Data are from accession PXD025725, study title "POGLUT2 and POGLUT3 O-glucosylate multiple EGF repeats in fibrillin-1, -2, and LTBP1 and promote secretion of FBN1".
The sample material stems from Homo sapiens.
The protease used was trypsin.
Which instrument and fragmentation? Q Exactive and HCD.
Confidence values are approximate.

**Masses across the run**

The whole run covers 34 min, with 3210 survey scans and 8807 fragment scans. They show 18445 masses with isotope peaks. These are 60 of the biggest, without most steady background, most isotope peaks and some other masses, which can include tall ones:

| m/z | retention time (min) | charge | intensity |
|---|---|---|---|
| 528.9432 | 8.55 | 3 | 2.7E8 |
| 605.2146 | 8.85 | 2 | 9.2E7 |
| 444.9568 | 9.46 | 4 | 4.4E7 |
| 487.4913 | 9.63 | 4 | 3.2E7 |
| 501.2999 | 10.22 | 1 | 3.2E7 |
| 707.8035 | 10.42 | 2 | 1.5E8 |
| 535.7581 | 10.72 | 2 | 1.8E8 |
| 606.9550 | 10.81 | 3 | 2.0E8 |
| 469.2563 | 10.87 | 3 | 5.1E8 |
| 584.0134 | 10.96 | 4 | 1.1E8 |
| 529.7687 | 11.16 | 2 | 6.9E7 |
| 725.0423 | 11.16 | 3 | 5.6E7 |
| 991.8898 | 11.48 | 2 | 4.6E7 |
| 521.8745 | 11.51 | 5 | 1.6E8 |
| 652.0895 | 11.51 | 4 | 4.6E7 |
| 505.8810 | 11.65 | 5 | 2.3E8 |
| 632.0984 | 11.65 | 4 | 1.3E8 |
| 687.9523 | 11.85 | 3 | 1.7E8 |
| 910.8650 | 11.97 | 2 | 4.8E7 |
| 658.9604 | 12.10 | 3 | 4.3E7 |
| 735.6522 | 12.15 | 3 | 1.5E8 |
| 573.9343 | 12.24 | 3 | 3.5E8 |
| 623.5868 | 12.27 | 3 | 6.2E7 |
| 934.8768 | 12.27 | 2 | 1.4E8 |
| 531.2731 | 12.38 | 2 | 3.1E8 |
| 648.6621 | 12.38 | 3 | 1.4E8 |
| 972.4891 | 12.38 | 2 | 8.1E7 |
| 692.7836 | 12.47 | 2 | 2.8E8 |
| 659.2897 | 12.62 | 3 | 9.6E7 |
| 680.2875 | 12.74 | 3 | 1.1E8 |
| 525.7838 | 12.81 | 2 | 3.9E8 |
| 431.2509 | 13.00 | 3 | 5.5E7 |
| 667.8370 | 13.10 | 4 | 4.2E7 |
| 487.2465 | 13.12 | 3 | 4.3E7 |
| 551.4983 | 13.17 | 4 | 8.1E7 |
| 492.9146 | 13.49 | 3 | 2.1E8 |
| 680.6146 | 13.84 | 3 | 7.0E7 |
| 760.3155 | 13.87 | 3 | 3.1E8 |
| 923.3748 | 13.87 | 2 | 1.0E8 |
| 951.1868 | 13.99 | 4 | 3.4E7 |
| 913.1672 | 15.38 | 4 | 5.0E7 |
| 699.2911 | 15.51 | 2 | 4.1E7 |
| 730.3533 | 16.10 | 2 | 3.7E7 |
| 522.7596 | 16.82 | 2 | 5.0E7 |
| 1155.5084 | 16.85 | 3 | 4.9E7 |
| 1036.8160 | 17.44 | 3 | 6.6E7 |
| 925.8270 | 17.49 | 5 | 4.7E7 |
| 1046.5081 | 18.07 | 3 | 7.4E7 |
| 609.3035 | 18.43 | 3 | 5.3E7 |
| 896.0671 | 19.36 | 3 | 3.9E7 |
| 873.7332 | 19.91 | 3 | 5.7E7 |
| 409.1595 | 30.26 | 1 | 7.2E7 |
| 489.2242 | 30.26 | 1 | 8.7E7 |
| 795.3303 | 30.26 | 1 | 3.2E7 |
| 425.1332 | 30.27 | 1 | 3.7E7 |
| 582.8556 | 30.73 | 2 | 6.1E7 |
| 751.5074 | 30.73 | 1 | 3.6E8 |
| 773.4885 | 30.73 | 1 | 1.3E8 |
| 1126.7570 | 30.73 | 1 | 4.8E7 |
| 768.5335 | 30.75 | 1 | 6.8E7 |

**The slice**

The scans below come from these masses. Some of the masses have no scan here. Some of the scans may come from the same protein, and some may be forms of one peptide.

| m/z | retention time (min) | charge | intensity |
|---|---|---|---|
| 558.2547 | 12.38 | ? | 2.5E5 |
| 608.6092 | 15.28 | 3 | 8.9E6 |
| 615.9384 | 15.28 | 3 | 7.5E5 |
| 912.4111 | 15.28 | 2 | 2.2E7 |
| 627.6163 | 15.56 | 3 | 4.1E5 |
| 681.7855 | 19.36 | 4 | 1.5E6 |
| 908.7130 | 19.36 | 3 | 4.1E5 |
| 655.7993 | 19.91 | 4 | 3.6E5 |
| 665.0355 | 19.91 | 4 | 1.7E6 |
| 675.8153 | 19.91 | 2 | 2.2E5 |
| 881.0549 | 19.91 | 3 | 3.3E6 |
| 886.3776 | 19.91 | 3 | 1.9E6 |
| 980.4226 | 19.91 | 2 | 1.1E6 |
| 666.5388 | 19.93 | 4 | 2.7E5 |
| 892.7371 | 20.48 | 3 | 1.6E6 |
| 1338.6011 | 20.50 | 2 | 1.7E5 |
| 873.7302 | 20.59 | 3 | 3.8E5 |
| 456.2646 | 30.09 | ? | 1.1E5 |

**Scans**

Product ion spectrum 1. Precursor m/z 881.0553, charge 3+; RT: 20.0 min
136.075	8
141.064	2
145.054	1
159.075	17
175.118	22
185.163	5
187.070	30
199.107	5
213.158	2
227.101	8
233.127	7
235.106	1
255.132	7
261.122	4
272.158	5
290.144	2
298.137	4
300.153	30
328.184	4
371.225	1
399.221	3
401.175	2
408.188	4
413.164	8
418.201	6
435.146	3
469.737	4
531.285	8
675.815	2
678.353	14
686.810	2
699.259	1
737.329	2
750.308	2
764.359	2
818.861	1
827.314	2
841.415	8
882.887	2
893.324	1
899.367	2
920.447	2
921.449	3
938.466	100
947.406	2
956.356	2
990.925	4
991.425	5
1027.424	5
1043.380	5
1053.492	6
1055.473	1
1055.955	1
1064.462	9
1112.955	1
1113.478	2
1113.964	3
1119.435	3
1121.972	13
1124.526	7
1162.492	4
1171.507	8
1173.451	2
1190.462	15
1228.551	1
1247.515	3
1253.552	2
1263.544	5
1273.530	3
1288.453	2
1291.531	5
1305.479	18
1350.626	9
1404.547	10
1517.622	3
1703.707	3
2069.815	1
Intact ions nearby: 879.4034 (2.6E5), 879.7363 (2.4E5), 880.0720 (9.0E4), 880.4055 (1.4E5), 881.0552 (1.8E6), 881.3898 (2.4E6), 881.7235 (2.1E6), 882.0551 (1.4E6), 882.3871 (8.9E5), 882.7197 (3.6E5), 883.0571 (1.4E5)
Peak annotations: {"y7": 938.47, "b3": 300.15, "b2": 187.07, "y1": 175.12, "a2": 159.08, "y5": 678.35, "y18^2": 1121.97, "y17^2": 1064.46, "y11": 1350.63, "y19^2": 1171.51, "internal PEAD": 413.16, "y4": 531.29, "internal PE": 227.10, "Y immonium": 136.08, "y6": 841.42, "y9": 1124.53, "internal PY-28": 233.13, "y3": 418.20, "y8": 1053.49, "b9": 1027.42, "internal TP": 199.11, "internal LV-28": 185.16, "a11": 1263.54, "y16^2+i": 991.43, "a3": 272.16, "b11": 1291.53, "y19-18^2": 1162.49, "internal PEA": 298.14, "internal PY": 261.12, "internal LVD": 328.18, "y7^2": 469.74, "internal PYF": 408.19, "y16^2": 990.93, "b4": 399.22, "b11-18": 1273.53, "b13": 1517.62, "b8": 899.37, "y2": 290.14, "y11^2": 675.82, "internal PYFIQD": 764.36, "y15^2": 947.41, "internal LV": 213.16, "y3-17": 401.18, "y7-18": 920.45, "a4": 371.23, "internal FS": 235.11, "y17-17^2": 1055.96}
Putative peptide: DALVDFSEQYTPEADPYFIQDR and a sodium ion in place of a proton (+21.982 Da), position not fixed by the fragments [highly likely]
Source protein: Latent-transforming growth factor beta-binding protein 1 (LTBP1, Q14766)

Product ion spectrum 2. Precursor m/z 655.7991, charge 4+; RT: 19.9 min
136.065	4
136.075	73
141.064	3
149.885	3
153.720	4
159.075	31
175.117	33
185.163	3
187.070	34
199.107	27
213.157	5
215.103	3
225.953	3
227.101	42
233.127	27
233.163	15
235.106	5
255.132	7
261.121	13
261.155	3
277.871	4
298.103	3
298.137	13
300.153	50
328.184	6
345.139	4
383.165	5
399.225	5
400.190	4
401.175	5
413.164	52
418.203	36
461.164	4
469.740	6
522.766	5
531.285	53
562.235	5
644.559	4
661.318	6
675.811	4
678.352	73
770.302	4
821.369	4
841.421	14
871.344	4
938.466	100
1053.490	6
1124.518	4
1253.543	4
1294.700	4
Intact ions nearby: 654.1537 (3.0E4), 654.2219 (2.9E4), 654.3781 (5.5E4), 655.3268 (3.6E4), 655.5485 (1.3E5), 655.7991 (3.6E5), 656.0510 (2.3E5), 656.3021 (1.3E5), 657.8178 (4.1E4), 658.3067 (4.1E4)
Peak annotations: {"y7": 938.47, "Y immonium": 136.08, "y5": 678.35, "y4": 531.29, "internal PEAD": 413.16, "b3": 300.15, "internal PE": 227.10, "y3": 418.20, "b2": 187.07, "y1": 175.12, "a2": 159.08, "internal TP": 199.11, "internal PY-28": 233.13, "y6": 841.42, "internal PY": 261.12, "internal PEA": 298.14, "y8": 1053.49, "internal LVD": 328.18, "b6": 661.32, "y7^2": 469.74, "b4": 399.23, "internal LV": 213.16, "internal FS": 235.11, "y3-17": 401.18, "internal SEQ": 345.14, "y11^2": 675.81, "y9": 1124.52, "y3-18": 400.19, "internal VD": 215.10, "internal LV-28": 185.16}
Putative peptide: DALVDFSEQYTPEADPYFIQDR with an M+1 precursor [almost certain]
Source protein: Latent-transforming growth factor beta-binding protein 1 (LTBP1, Q14766)

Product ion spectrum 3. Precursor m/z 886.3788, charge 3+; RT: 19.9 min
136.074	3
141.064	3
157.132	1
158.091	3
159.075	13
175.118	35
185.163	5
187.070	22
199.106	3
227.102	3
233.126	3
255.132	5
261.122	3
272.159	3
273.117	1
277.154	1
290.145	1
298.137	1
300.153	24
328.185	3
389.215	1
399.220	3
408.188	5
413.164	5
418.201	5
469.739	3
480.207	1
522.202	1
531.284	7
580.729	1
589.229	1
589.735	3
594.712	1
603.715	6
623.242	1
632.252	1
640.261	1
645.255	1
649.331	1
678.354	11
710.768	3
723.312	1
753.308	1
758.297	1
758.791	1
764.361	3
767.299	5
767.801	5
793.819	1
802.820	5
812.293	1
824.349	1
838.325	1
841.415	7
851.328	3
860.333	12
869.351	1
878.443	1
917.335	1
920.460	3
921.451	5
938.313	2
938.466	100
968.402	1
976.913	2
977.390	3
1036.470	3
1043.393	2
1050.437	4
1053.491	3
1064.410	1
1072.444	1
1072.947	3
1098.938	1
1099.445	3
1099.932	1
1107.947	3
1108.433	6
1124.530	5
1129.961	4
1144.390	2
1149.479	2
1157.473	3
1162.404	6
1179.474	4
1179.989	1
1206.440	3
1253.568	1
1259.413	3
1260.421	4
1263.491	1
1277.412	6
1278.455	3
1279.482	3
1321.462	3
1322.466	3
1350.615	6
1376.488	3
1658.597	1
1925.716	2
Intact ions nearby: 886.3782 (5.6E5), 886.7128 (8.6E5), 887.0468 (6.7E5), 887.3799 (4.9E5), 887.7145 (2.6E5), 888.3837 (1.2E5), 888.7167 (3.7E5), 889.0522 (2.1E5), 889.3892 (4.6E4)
Against scan 1, the neutral mass is about 15.97 Da heavier. Shared peaks include scan 1's y4, y5, y6, y7, y7^2, y8, y9 and y11. Moved by the same mass, divided by the ion's charge: scan 1's b9 to 1043.39, y18^2 to 1129.96.
Peak annotations: {"y7": 938.47, "y1": 175.12, "b3": 300.15, "b2": 187.07, "a2": 159.08, "y5": 678.35, "y6": 841.42, "y4": 531.28, "y11": 1350.62, "y9": 1124.53, "y3": 418.20, "internal PEAD": 413.16, "y7-17": 921.45, "internal PYF": 408.19, "y18^2": 1129.96, "internal PY": 261.12, "y8": 1053.49, "y7-18": 920.46, "a3": 272.16, "internal PY-28": 233.13, "internal PYFIQD": 764.36, "internal PE": 227.10, "y8-17": 1036.47, "Y immonium": 136.07, "b10": 1206.44, "b4": 399.22, "y7^2": 469.74, "internal TP": 199.11, "y1-17": 158.09, "b9": 1043.39, "internal PEA": 298.14, "y10": 1253.57, "y2-17": 273.12, "internal PYFIQ": 649.33, "y2": 290.15, "internal FIQ": 389.22}
Putative peptide: DALVDFSEQYTPEADPYFIQDR, carrying a calcium ion in place of two protons (+37.947 Da) at an undetermined site [highly likely]
Source protein: Latent-transforming growth factor beta-binding protein 1 (LTBP1, Q14766)

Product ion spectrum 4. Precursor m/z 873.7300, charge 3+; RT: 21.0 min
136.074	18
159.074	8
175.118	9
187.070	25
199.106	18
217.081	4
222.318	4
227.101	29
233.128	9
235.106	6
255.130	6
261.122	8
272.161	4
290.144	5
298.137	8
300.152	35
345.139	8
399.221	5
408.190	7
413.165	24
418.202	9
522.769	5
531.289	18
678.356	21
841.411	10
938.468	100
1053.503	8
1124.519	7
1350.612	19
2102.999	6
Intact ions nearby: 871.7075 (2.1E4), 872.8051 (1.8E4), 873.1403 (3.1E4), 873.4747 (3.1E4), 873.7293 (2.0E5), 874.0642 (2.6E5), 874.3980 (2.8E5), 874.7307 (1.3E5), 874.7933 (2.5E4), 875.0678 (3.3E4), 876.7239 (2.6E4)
Relative to scan 1, the neutral mass is about 21.98 Da lighter. Recurring here: scan 1's y3, y4, y5, y6, y7, y8, y9 and y11.
Peak annotations: {"y7": 938.47, "b3": 300.15, "internal PE": 227.10, "b2": 187.07, "internal PEAD": 413.17, "y5": 678.36, "y11": 1350.61, "internal TP": 199.11, "Y immonium": 136.07, "y4": 531.29, "y6": 841.41, "y1": 175.12, "internal PY-28": 233.13, "y3": 418.20, "y8": 1053.50, "a2": 159.07, "internal SEQ": 345.14, "internal PY": 261.12, "internal PEA": 298.14, "y9": 1124.52, "internal PYF": 408.19, "internal FS": 235.11, "b4": 399.22, "y2": 290.14, "a3": 272.16, "internal SE": 217.08}
Putative peptide: DALVDFSEQYTPEADPYFIQDR [almost certain]
Source protein: Latent-transforming growth factor beta-binding protein 1 (LTBP1, Q14766)

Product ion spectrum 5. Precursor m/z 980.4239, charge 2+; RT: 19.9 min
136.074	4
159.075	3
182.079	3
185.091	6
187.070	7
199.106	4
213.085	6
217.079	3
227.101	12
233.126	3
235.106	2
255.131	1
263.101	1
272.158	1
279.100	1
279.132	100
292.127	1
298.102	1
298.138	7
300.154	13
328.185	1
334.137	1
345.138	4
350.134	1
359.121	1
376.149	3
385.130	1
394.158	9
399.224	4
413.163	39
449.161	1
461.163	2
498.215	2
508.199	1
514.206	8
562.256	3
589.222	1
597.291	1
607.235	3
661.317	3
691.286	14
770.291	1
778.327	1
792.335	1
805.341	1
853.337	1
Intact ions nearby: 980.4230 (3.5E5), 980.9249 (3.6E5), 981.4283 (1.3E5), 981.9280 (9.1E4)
Relative to scan 4, the neutral mass is about 659.33 Da lighter. The peaks in common include that scan's b2, b3 and b4. Shifted by that mass: scan 4's y6 to 182.08 (y1 here), y7 to 279.13 (y2 here), y8 to 394.16 (y3 here), y11 to 691.29 (y6 here).
Peak annotations: {"y2": 279.13, "internal PEAD": 413.16, "y6": 691.29, "b3": 300.15, "internal PE": 227.10, "y3": 394.16, "internal PEA": 298.14, "b2": 187.07, "internal DP": 213.09, "internal DP-28": 185.09, "internal TP": 199.11, "Y immonium": 136.07, "b4": 399.22, "internal SEQ": 345.14, "y1": 182.08, "y3-18": 376.15, "b6": 661.32, "a2": 159.08, "internal SE": 217.08, "internal FS": 235.11, "internal QY": 292.13, "internal DF": 263.10, "y7": 792.34, "internal LVD": 328.19, "a3": 272.16, "internal DFS": 350.13, "internal SEQY": 508.20}
Putative peptide: DALVDFSEQYTPEADPY [almost certain]
Source protein: Latent-transforming growth factor beta-binding protein 1 (LTBP1, Q14766)

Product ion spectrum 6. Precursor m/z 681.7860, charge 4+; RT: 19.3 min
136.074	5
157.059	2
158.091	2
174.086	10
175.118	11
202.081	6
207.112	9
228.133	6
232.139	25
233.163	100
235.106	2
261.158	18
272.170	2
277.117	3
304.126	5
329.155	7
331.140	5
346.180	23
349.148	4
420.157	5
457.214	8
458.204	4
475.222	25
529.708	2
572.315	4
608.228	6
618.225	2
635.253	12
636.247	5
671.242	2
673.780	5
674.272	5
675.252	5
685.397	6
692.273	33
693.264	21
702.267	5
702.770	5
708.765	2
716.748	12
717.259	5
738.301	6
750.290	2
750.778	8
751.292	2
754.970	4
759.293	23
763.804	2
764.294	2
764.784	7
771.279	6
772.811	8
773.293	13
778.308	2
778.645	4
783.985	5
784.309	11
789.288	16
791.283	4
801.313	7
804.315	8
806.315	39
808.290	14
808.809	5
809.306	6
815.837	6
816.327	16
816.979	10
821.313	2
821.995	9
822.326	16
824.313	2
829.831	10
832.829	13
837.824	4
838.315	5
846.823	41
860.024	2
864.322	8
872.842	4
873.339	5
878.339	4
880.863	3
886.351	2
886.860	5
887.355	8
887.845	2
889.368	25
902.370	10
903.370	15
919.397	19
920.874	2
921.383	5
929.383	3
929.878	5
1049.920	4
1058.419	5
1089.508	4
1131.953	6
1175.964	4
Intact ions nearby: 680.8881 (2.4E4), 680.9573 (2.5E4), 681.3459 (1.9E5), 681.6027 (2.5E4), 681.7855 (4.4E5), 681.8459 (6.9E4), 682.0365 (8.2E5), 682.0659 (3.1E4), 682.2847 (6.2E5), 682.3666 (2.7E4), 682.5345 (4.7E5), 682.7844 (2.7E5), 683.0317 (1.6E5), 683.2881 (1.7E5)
Peak annotations: {"a2": 233.16, "y7": 806.32, "y6": 692.27, "y4": 475.22, "y2": 232.14, "y3": 346.18, "y8": 919.40, "b2": 261.16, "y7-17": 789.29, "y13^2": 773.29, "y5": 635.25, "y1": 175.12, "y8-17": 902.37, "internal NS-28": 174.09, "internal SF-28": 207.11, "y15-17^2": 864.32, "y4-18": 457.21, "y3-17": 329.16, "y13-17^2": 764.78, "y14^2+i": 809.31, "internal NS": 202.08, "internal LN": 228.13, "y19^2": 1131.95, "y14^2": 808.81, "y16-17^2+i": 921.38, "y6-17": 675.25, "y15^2+i": 873.34, "y18^2": 1058.42, "y6-18": 674.27, "internal C[Carbamidomethyl]GI": 331.14, "y16^2+i": 929.88, "y4-17": 458.20, "y10": 1089.51, "y15^2": 872.84, "internal NSF": 349.15, "y16^2": 929.38, "internal FE": 277.12, "internal SF": 235.11, "y16-17^2": 920.87, "y1-17": 158.09, "y12^2": 708.77, "y5-17": 618.23}
Putative peptide: FLNSFEELQAEEC[Carbamidomethyl]GILNGC[Carbamidomethyl]ENGR and a calcium ion in place of two protons (+37.947 Da), position not fixed by the fragments [highly likely]
Source protein: Latent-transforming growth factor beta-binding protein 1 (LTBP1, Q14766)

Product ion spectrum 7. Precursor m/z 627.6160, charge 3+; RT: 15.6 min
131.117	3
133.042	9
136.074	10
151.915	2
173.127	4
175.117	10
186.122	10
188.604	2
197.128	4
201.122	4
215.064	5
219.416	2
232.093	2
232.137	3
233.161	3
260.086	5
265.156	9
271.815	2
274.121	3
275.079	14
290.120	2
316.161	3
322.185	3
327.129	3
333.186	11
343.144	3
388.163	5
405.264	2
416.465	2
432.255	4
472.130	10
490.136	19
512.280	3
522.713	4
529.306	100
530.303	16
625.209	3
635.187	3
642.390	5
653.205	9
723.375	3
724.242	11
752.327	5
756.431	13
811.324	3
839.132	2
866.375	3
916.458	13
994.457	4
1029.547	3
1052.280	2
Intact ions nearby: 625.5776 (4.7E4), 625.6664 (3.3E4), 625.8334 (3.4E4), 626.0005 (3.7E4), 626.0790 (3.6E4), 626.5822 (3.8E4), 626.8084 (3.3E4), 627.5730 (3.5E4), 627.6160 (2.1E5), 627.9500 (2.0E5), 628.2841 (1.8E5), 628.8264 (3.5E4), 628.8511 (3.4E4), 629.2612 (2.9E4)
Peak annotations: {"y5": 529.31, "b4": 490.14, "internal C[Carbamidomethyl]N": 275.08, "y7": 756.43, "y8": 916.46, "y3": 333.19, "b6": 724.24, "Y immonium": 136.07, "y1": 175.12, "b4-18": 472.13, "b5": 653.21, "y5^2": 265.16, "C(cam) immonium": 133.04, "b2": 260.09, "y6": 642.39, "internal LC[Carbamidomethyl]N": 388.16, "internal VT-28": 173.13, "internal VT": 201.12, "y4": 432.26, "internal PV": 197.13, "y5-17": 512.28, "y3-17": 316.16, "y9": 1029.55, "internal LC[Carbamidomethyl]": 274.12, "a5": 625.21, "y2": 232.14, "b5-18": 635.19, "a2": 232.09}
Putative peptide: [Carbamidomethyl]-DSDDYAQLC[Carbamidomethyl]NIPVTGR [more likely than not]
Source protein: Latent-transforming growth factor beta-binding protein 1 (LTBP1, Q14766), if the peptide is right

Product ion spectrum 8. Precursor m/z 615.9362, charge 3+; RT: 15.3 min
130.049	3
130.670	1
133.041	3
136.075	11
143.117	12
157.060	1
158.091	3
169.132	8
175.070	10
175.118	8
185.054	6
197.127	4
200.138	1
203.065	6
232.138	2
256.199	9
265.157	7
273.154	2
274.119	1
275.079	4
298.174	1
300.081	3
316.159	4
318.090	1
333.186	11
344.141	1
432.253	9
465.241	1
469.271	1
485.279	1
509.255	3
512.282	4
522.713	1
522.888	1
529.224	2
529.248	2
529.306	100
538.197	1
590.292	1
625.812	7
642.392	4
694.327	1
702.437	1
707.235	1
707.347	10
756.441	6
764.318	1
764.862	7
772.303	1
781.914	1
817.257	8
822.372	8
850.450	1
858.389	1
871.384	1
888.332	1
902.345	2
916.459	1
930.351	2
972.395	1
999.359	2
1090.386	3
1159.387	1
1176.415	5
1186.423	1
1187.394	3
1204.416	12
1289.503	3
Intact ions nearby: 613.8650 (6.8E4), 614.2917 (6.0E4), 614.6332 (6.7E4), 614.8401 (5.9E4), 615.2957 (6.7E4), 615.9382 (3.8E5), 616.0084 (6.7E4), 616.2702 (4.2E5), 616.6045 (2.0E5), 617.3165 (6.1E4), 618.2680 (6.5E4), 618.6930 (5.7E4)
Peak annotations: no assignments
Putative peptide: no reliable match

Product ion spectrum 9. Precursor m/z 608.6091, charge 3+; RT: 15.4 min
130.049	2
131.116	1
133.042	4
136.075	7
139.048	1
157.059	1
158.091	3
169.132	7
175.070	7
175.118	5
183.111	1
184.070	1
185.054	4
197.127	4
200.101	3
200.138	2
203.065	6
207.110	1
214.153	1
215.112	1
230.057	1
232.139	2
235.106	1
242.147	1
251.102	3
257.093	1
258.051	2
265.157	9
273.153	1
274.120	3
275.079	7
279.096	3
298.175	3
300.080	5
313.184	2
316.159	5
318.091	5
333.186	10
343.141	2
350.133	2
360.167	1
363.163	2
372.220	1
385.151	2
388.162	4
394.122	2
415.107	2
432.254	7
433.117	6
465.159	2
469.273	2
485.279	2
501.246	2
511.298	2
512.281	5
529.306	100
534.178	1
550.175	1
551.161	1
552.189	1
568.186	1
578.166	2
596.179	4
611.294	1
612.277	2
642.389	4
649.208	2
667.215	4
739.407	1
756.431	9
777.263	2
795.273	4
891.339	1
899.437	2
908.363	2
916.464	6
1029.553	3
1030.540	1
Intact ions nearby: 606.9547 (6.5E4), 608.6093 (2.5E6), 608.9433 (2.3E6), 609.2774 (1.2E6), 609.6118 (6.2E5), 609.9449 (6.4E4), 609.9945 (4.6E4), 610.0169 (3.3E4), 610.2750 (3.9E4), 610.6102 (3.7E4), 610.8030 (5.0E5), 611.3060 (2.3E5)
Peak annotations: {"y5": 529.31, "y3": 333.19, "y5^2": 265.16, "y7": 756.43, "y4": 432.25, "internal PV-28": 169.13, "Y immonium": 136.08, "a2": 175.07, "internal C[Carbamidomethyl]N": 275.08, "b2": 203.07, "b4": 433.12, "y8": 916.46, "y1": 175.12, "b3-18": 300.08, "y3-17": 316.16, "y5-17": 512.28, "b3": 318.09, "y6": 642.39, "internal PV": 197.13, "b6": 667.22, "b7": 795.27, "internal LC[Carbamidomethyl]N": 388.16, "C(cam) immonium": 133.04, "b2-18": 185.05, "b5": 596.18, "internal LC[Carbamidomethyl]": 274.12, "internal AQ": 200.10, "y9": 1029.55, "internal DY-28": 251.10, "internal DY": 279.10, "y1-17": 158.09, "internal PVT": 298.18, "internal DDY": 394.12, "y2": 232.14, "b8": 908.36, "b4-18": 415.11, "y8-17": 899.44, "b6-18": 649.21, "y5-18": 511.30, "internal DYA": 350.13, "internal YAQ": 363.16, "b7-18": 777.26, "b5-18": 578.17, "internal LC[Carbamidomethyl]NI": 501.25, "y6-17^2": 313.18, "internal DDYA": 465.16, "a5": 568.19, "y7-17": 739.41, "internal QL-28": 214.15, "internal YA": 235.11, "internal YA-28": 207.11, "y2-17": 215.11, "internal QL": 242.15, "b8-17": 891.34}
Putative peptide: DSDDYAQLC[Carbamidomethyl]NIPVTGR [almost certain]
Source protein: Latent-transforming growth factor beta-binding protein 1 (LTBP1, Q14766)

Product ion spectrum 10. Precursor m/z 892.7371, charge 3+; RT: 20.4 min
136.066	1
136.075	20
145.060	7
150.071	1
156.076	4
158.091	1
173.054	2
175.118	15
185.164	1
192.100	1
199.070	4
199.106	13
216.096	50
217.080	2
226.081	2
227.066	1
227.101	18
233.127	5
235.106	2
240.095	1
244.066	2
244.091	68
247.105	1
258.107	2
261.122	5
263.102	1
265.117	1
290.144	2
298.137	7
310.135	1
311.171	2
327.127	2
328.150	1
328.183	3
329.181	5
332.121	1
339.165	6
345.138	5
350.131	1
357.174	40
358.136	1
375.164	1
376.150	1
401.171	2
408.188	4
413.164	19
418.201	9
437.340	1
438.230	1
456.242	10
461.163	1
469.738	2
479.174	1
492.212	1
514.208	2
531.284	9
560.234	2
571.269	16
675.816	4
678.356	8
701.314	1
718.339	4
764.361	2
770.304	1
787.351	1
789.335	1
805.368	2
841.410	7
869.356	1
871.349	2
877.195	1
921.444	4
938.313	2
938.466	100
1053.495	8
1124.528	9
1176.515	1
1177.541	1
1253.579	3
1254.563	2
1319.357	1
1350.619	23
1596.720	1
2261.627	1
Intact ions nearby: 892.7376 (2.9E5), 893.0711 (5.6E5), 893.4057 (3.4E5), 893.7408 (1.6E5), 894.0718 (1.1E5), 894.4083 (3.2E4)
Relative to scan 4, this peptide measures about 57.02 Da heavier. Shared peaks include that scan's y3, y4, y5, y6, y7, y8, y9 and y11. Moved by the same mass: that scan's b2 to 244.09, b3 to 357.17, b4 to 456.24.
Peak annotations: {"y7": 938.47, "b2": 244.09, "a2": 216.10, "b3": 357.17, "y11": 1350.62, "Y immonium": 136.08, "internal PEAD": 413.16, "internal PE": 227.10, "b5": 571.27, "y1": 175.12, "internal TP": 199.11, "b4": 456.24, "y4": 531.28, "y3": 418.20, "y9": 1124.53, "y5": 678.36, "y8": 1053.50, "a1": 145.06, "internal PEA": 298.14, "y6": 841.41, "b3-18": 339.17, "internal PY-28": 233.13, "internal SEQ": 345.14, "a3": 329.18, "internal PY": 261.12, "b6": 718.34, "internal PYF": 408.19, "internal SE-18": 199.07, "y7-17": 921.44, "y11^2": 675.82, "internal LVD": 328.18, "y10": 1253.58, "internal PYFIQD": 764.36, "y7^2": 469.74, "b7": 805.37, "b1": 173.05, "y2": 290.14, "internal SE": 217.08, "internal FS": 235.11, "y3-17": 401.17, "internal EQ": 258.11, "b2-18": 226.08, "internal SEQ-18": 327.13, "b7-18": 787.35, "internal EQ-18": 240.10, "internal DFS-18": 332.12, "internal TPE": 328.15, "internal YT": 265.12, "internal DPY": 376.15, "internal TPE-18": 310.14, "y13-18": 1596.72, "internal YT-18": 247.11, "b4-18": 438.23, "internal DFSE": 479.17, "internal DFS": 350.13, "internal DF": 263.10, "y1-17": 158.09}
Putative peptide: [Carbamidomethyl]-DALVDFSEQYTPEADPYFIQDR [highly likely]
Source protein: Latent-transforming growth factor beta-binding protein 1 (LTBP1, Q14766)

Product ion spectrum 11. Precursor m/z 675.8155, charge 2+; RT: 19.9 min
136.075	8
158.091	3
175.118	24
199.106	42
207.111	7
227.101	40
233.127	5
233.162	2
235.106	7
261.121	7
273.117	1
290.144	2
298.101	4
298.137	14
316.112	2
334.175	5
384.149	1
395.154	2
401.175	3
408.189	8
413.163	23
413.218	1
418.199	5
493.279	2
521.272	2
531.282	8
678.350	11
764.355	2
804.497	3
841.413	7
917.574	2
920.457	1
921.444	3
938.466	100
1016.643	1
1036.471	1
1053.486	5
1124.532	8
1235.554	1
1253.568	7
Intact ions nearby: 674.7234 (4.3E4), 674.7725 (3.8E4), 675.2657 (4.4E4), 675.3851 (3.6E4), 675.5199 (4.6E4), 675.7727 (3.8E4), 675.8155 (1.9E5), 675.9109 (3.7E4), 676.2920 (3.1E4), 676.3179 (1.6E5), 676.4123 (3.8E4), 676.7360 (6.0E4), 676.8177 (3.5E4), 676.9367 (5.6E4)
Relative to scan 4, this peptide measures about 1268.55 Da lighter. Recurring here: scan 4's y2, y3, y4, y5, y6, y7, y8 and y9.
Peak annotations: {"y7": 938.47, "a2": 199.11, "b2": 227.10, "y1": 175.12, "b4": 413.16, "b3": 298.14, "y5": 678.35, "y9": 1124.53, "y4": 531.28, "internal PYF": 408.19, "Y immonium": 136.08, "y6": 841.41, "internal PY": 261.12, "y10": 1253.57, "y3": 418.20, "internal PY-28": 233.13, "y8": 1053.49, "internal EAD-18": 298.10, "y7-17": 921.44, "y3-17": 401.18, "y1-17": 158.09, "b4-18": 395.15, "internal PYFI": 521.27, "y2": 290.14, "internal EAD": 316.11, "internal PYFIQD": 764.36, "y10-18": 1235.55, "y7-18": 920.46, "y2-17": 273.12, "y8-17": 1036.47}
Putative peptide: PEADPYFIQDR [almost certain]
Source protein: Latent-transforming growth factor beta-binding protein 1 (LTBP1, Q14766)

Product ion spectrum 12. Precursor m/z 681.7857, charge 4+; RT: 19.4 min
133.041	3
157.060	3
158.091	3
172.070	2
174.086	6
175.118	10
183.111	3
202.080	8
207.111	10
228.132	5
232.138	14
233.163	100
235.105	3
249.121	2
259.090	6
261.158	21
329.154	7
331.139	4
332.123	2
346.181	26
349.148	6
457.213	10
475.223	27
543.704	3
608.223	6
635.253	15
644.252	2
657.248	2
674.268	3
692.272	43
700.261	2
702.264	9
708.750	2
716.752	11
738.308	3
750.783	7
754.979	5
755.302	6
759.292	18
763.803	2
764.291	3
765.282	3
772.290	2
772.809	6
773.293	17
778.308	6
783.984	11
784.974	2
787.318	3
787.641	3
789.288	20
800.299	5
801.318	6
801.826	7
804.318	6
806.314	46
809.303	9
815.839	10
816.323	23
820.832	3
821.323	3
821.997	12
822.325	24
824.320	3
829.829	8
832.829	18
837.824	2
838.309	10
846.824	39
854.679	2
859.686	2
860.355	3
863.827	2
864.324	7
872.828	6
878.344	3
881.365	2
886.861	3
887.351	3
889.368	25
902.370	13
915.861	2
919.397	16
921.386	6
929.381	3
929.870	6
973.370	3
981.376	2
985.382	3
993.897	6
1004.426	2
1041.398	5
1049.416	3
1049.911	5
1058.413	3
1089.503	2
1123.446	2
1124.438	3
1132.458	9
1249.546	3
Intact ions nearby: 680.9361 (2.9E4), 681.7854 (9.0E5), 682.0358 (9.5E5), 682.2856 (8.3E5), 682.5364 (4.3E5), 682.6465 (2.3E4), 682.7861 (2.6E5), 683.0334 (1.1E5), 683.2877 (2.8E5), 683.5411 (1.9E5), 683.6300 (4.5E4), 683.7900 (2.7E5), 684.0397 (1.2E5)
The same precursor as scan 6 and at about the same time. A modification may sit on another residue here, which would move the fragments between the two sites. Shared peaks include scan 6's y6, y7, y8, y10, y13^2, y15^2, y16^2 and y18^2.
Peak annotations: {"a2": 233.16, "y7": 806.31, "y6": 692.27, "y4": 475.22, "y3": 346.18, "b2": 261.16, "y7-17": 789.29, "y13^2": 773.29, "y8": 919.40, "y5": 635.25, "y2": 232.14, "y8-17": 902.37, "y1": 175.12, "y4-18": 457.21, "internal SF-28": 207.11, "internal NS": 202.08, "y15-17^2": 864.32, "y3-17": 329.15, "internal NS-28": 174.09, "y15^2": 872.83, "internal EE": 259.09, "y17^2": 993.90, "internal NSF": 349.15, "y18-17^2": 1049.91, "y14-17^2": 800.30, "internal LN": 228.13, "internal C[Carbamidomethyl]GI": 331.14, "y18-18^2": 1049.42, "y6-18": 674.27, "y18^2": 1058.41, "internal SF": 235.11, "y1-17": 158.09, "C(cam) immonium": 133.04, "y16^2": 929.38, "y17-17^2": 985.38, "y11": 1249.55, "y19-17^2": 1123.45, "internal NG": 172.07, "y10": 1089.50, "y15-18^2": 863.83}
Putative peptide: FLNSFEELQAEEC[Carbamidomethyl]GILNGC[Carbamidomethyl]ENGR with a calcium ion in place of two protons (+37.947 Da); the site is not settled [highly likely]
Source protein: Latent-transforming growth factor beta-binding protein 1 (LTBP1, Q14766)

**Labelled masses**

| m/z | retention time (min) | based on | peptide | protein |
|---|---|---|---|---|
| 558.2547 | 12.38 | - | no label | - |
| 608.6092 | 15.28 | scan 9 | DSDDYAQLC[Carbamidomethyl]NIPVTGR | LTBP1 |
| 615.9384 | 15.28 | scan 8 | no label | - |
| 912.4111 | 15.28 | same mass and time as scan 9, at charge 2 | DSDDYAQLC[Carbamidomethyl]NIPVTGR | LTBP1 |
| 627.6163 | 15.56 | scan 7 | [Carbamidomethyl]-DSDDYAQLC[Carbamidomethyl]NIPVTGR (uncertain) | LTBP1, if the peptide is right |
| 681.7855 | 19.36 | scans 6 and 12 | FLNSFEELQAEEC[Carbamidomethyl]GILNGC[Carbamidomethyl]ENGR with a calcium ion in place of two protons (+37.947 Da); the site is not settled | LTBP1 |
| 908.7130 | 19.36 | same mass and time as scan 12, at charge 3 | FLNSFEELQAEEC[Carbamidomethyl]GILNGC[Carbamidomethyl]ENGR plus a calcium ion in place of two protons (+37.947 Da), site not determined | LTBP1 |
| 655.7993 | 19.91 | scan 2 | DALVDFSEQYTPEADPYFIQDR with an M+1 precursor | LTBP1 |
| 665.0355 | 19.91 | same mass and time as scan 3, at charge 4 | DALVDFSEQYTPEADPYFIQDR and a calcium ion in place of two protons (+37.947 Da), position not fixed by the fragments | LTBP1 |
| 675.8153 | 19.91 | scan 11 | PEADPYFIQDR | LTBP1 |
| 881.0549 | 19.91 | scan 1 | DALVDFSEQYTPEADPYFIQDR with a sodium ion in place of a proton (+21.982 Da); the site is not settled | LTBP1 |
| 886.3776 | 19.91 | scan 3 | DALVDFSEQYTPEADPYFIQDR + a calcium ion in place of two protons (+37.947 Da) (site open) | LTBP1 |
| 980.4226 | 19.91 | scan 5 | DALVDFSEQYTPEADPY | LTBP1 |
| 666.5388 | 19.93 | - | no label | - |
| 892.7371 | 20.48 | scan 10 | [Carbamidomethyl]-DALVDFSEQYTPEADPYFIQDR | LTBP1 |
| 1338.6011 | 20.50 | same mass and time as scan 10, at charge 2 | [Carbamidomethyl]-DALVDFSEQYTPEADPYFIQDR | LTBP1 |
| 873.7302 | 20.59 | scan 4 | DALVDFSEQYTPEADPYFIQDR | LTBP1 |
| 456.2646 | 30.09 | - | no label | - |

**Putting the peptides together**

- Scans 1, 2, 3, 4, 5, 6, 9, 10, 11 and 12: 5 peptides of Latent-transforming growth factor beta-binding protein 1 (LTBP1, Q14766). These scans cover residues 1569-1584 and 1591-1635 of its 1721 residues. Scan 7 may belong here too.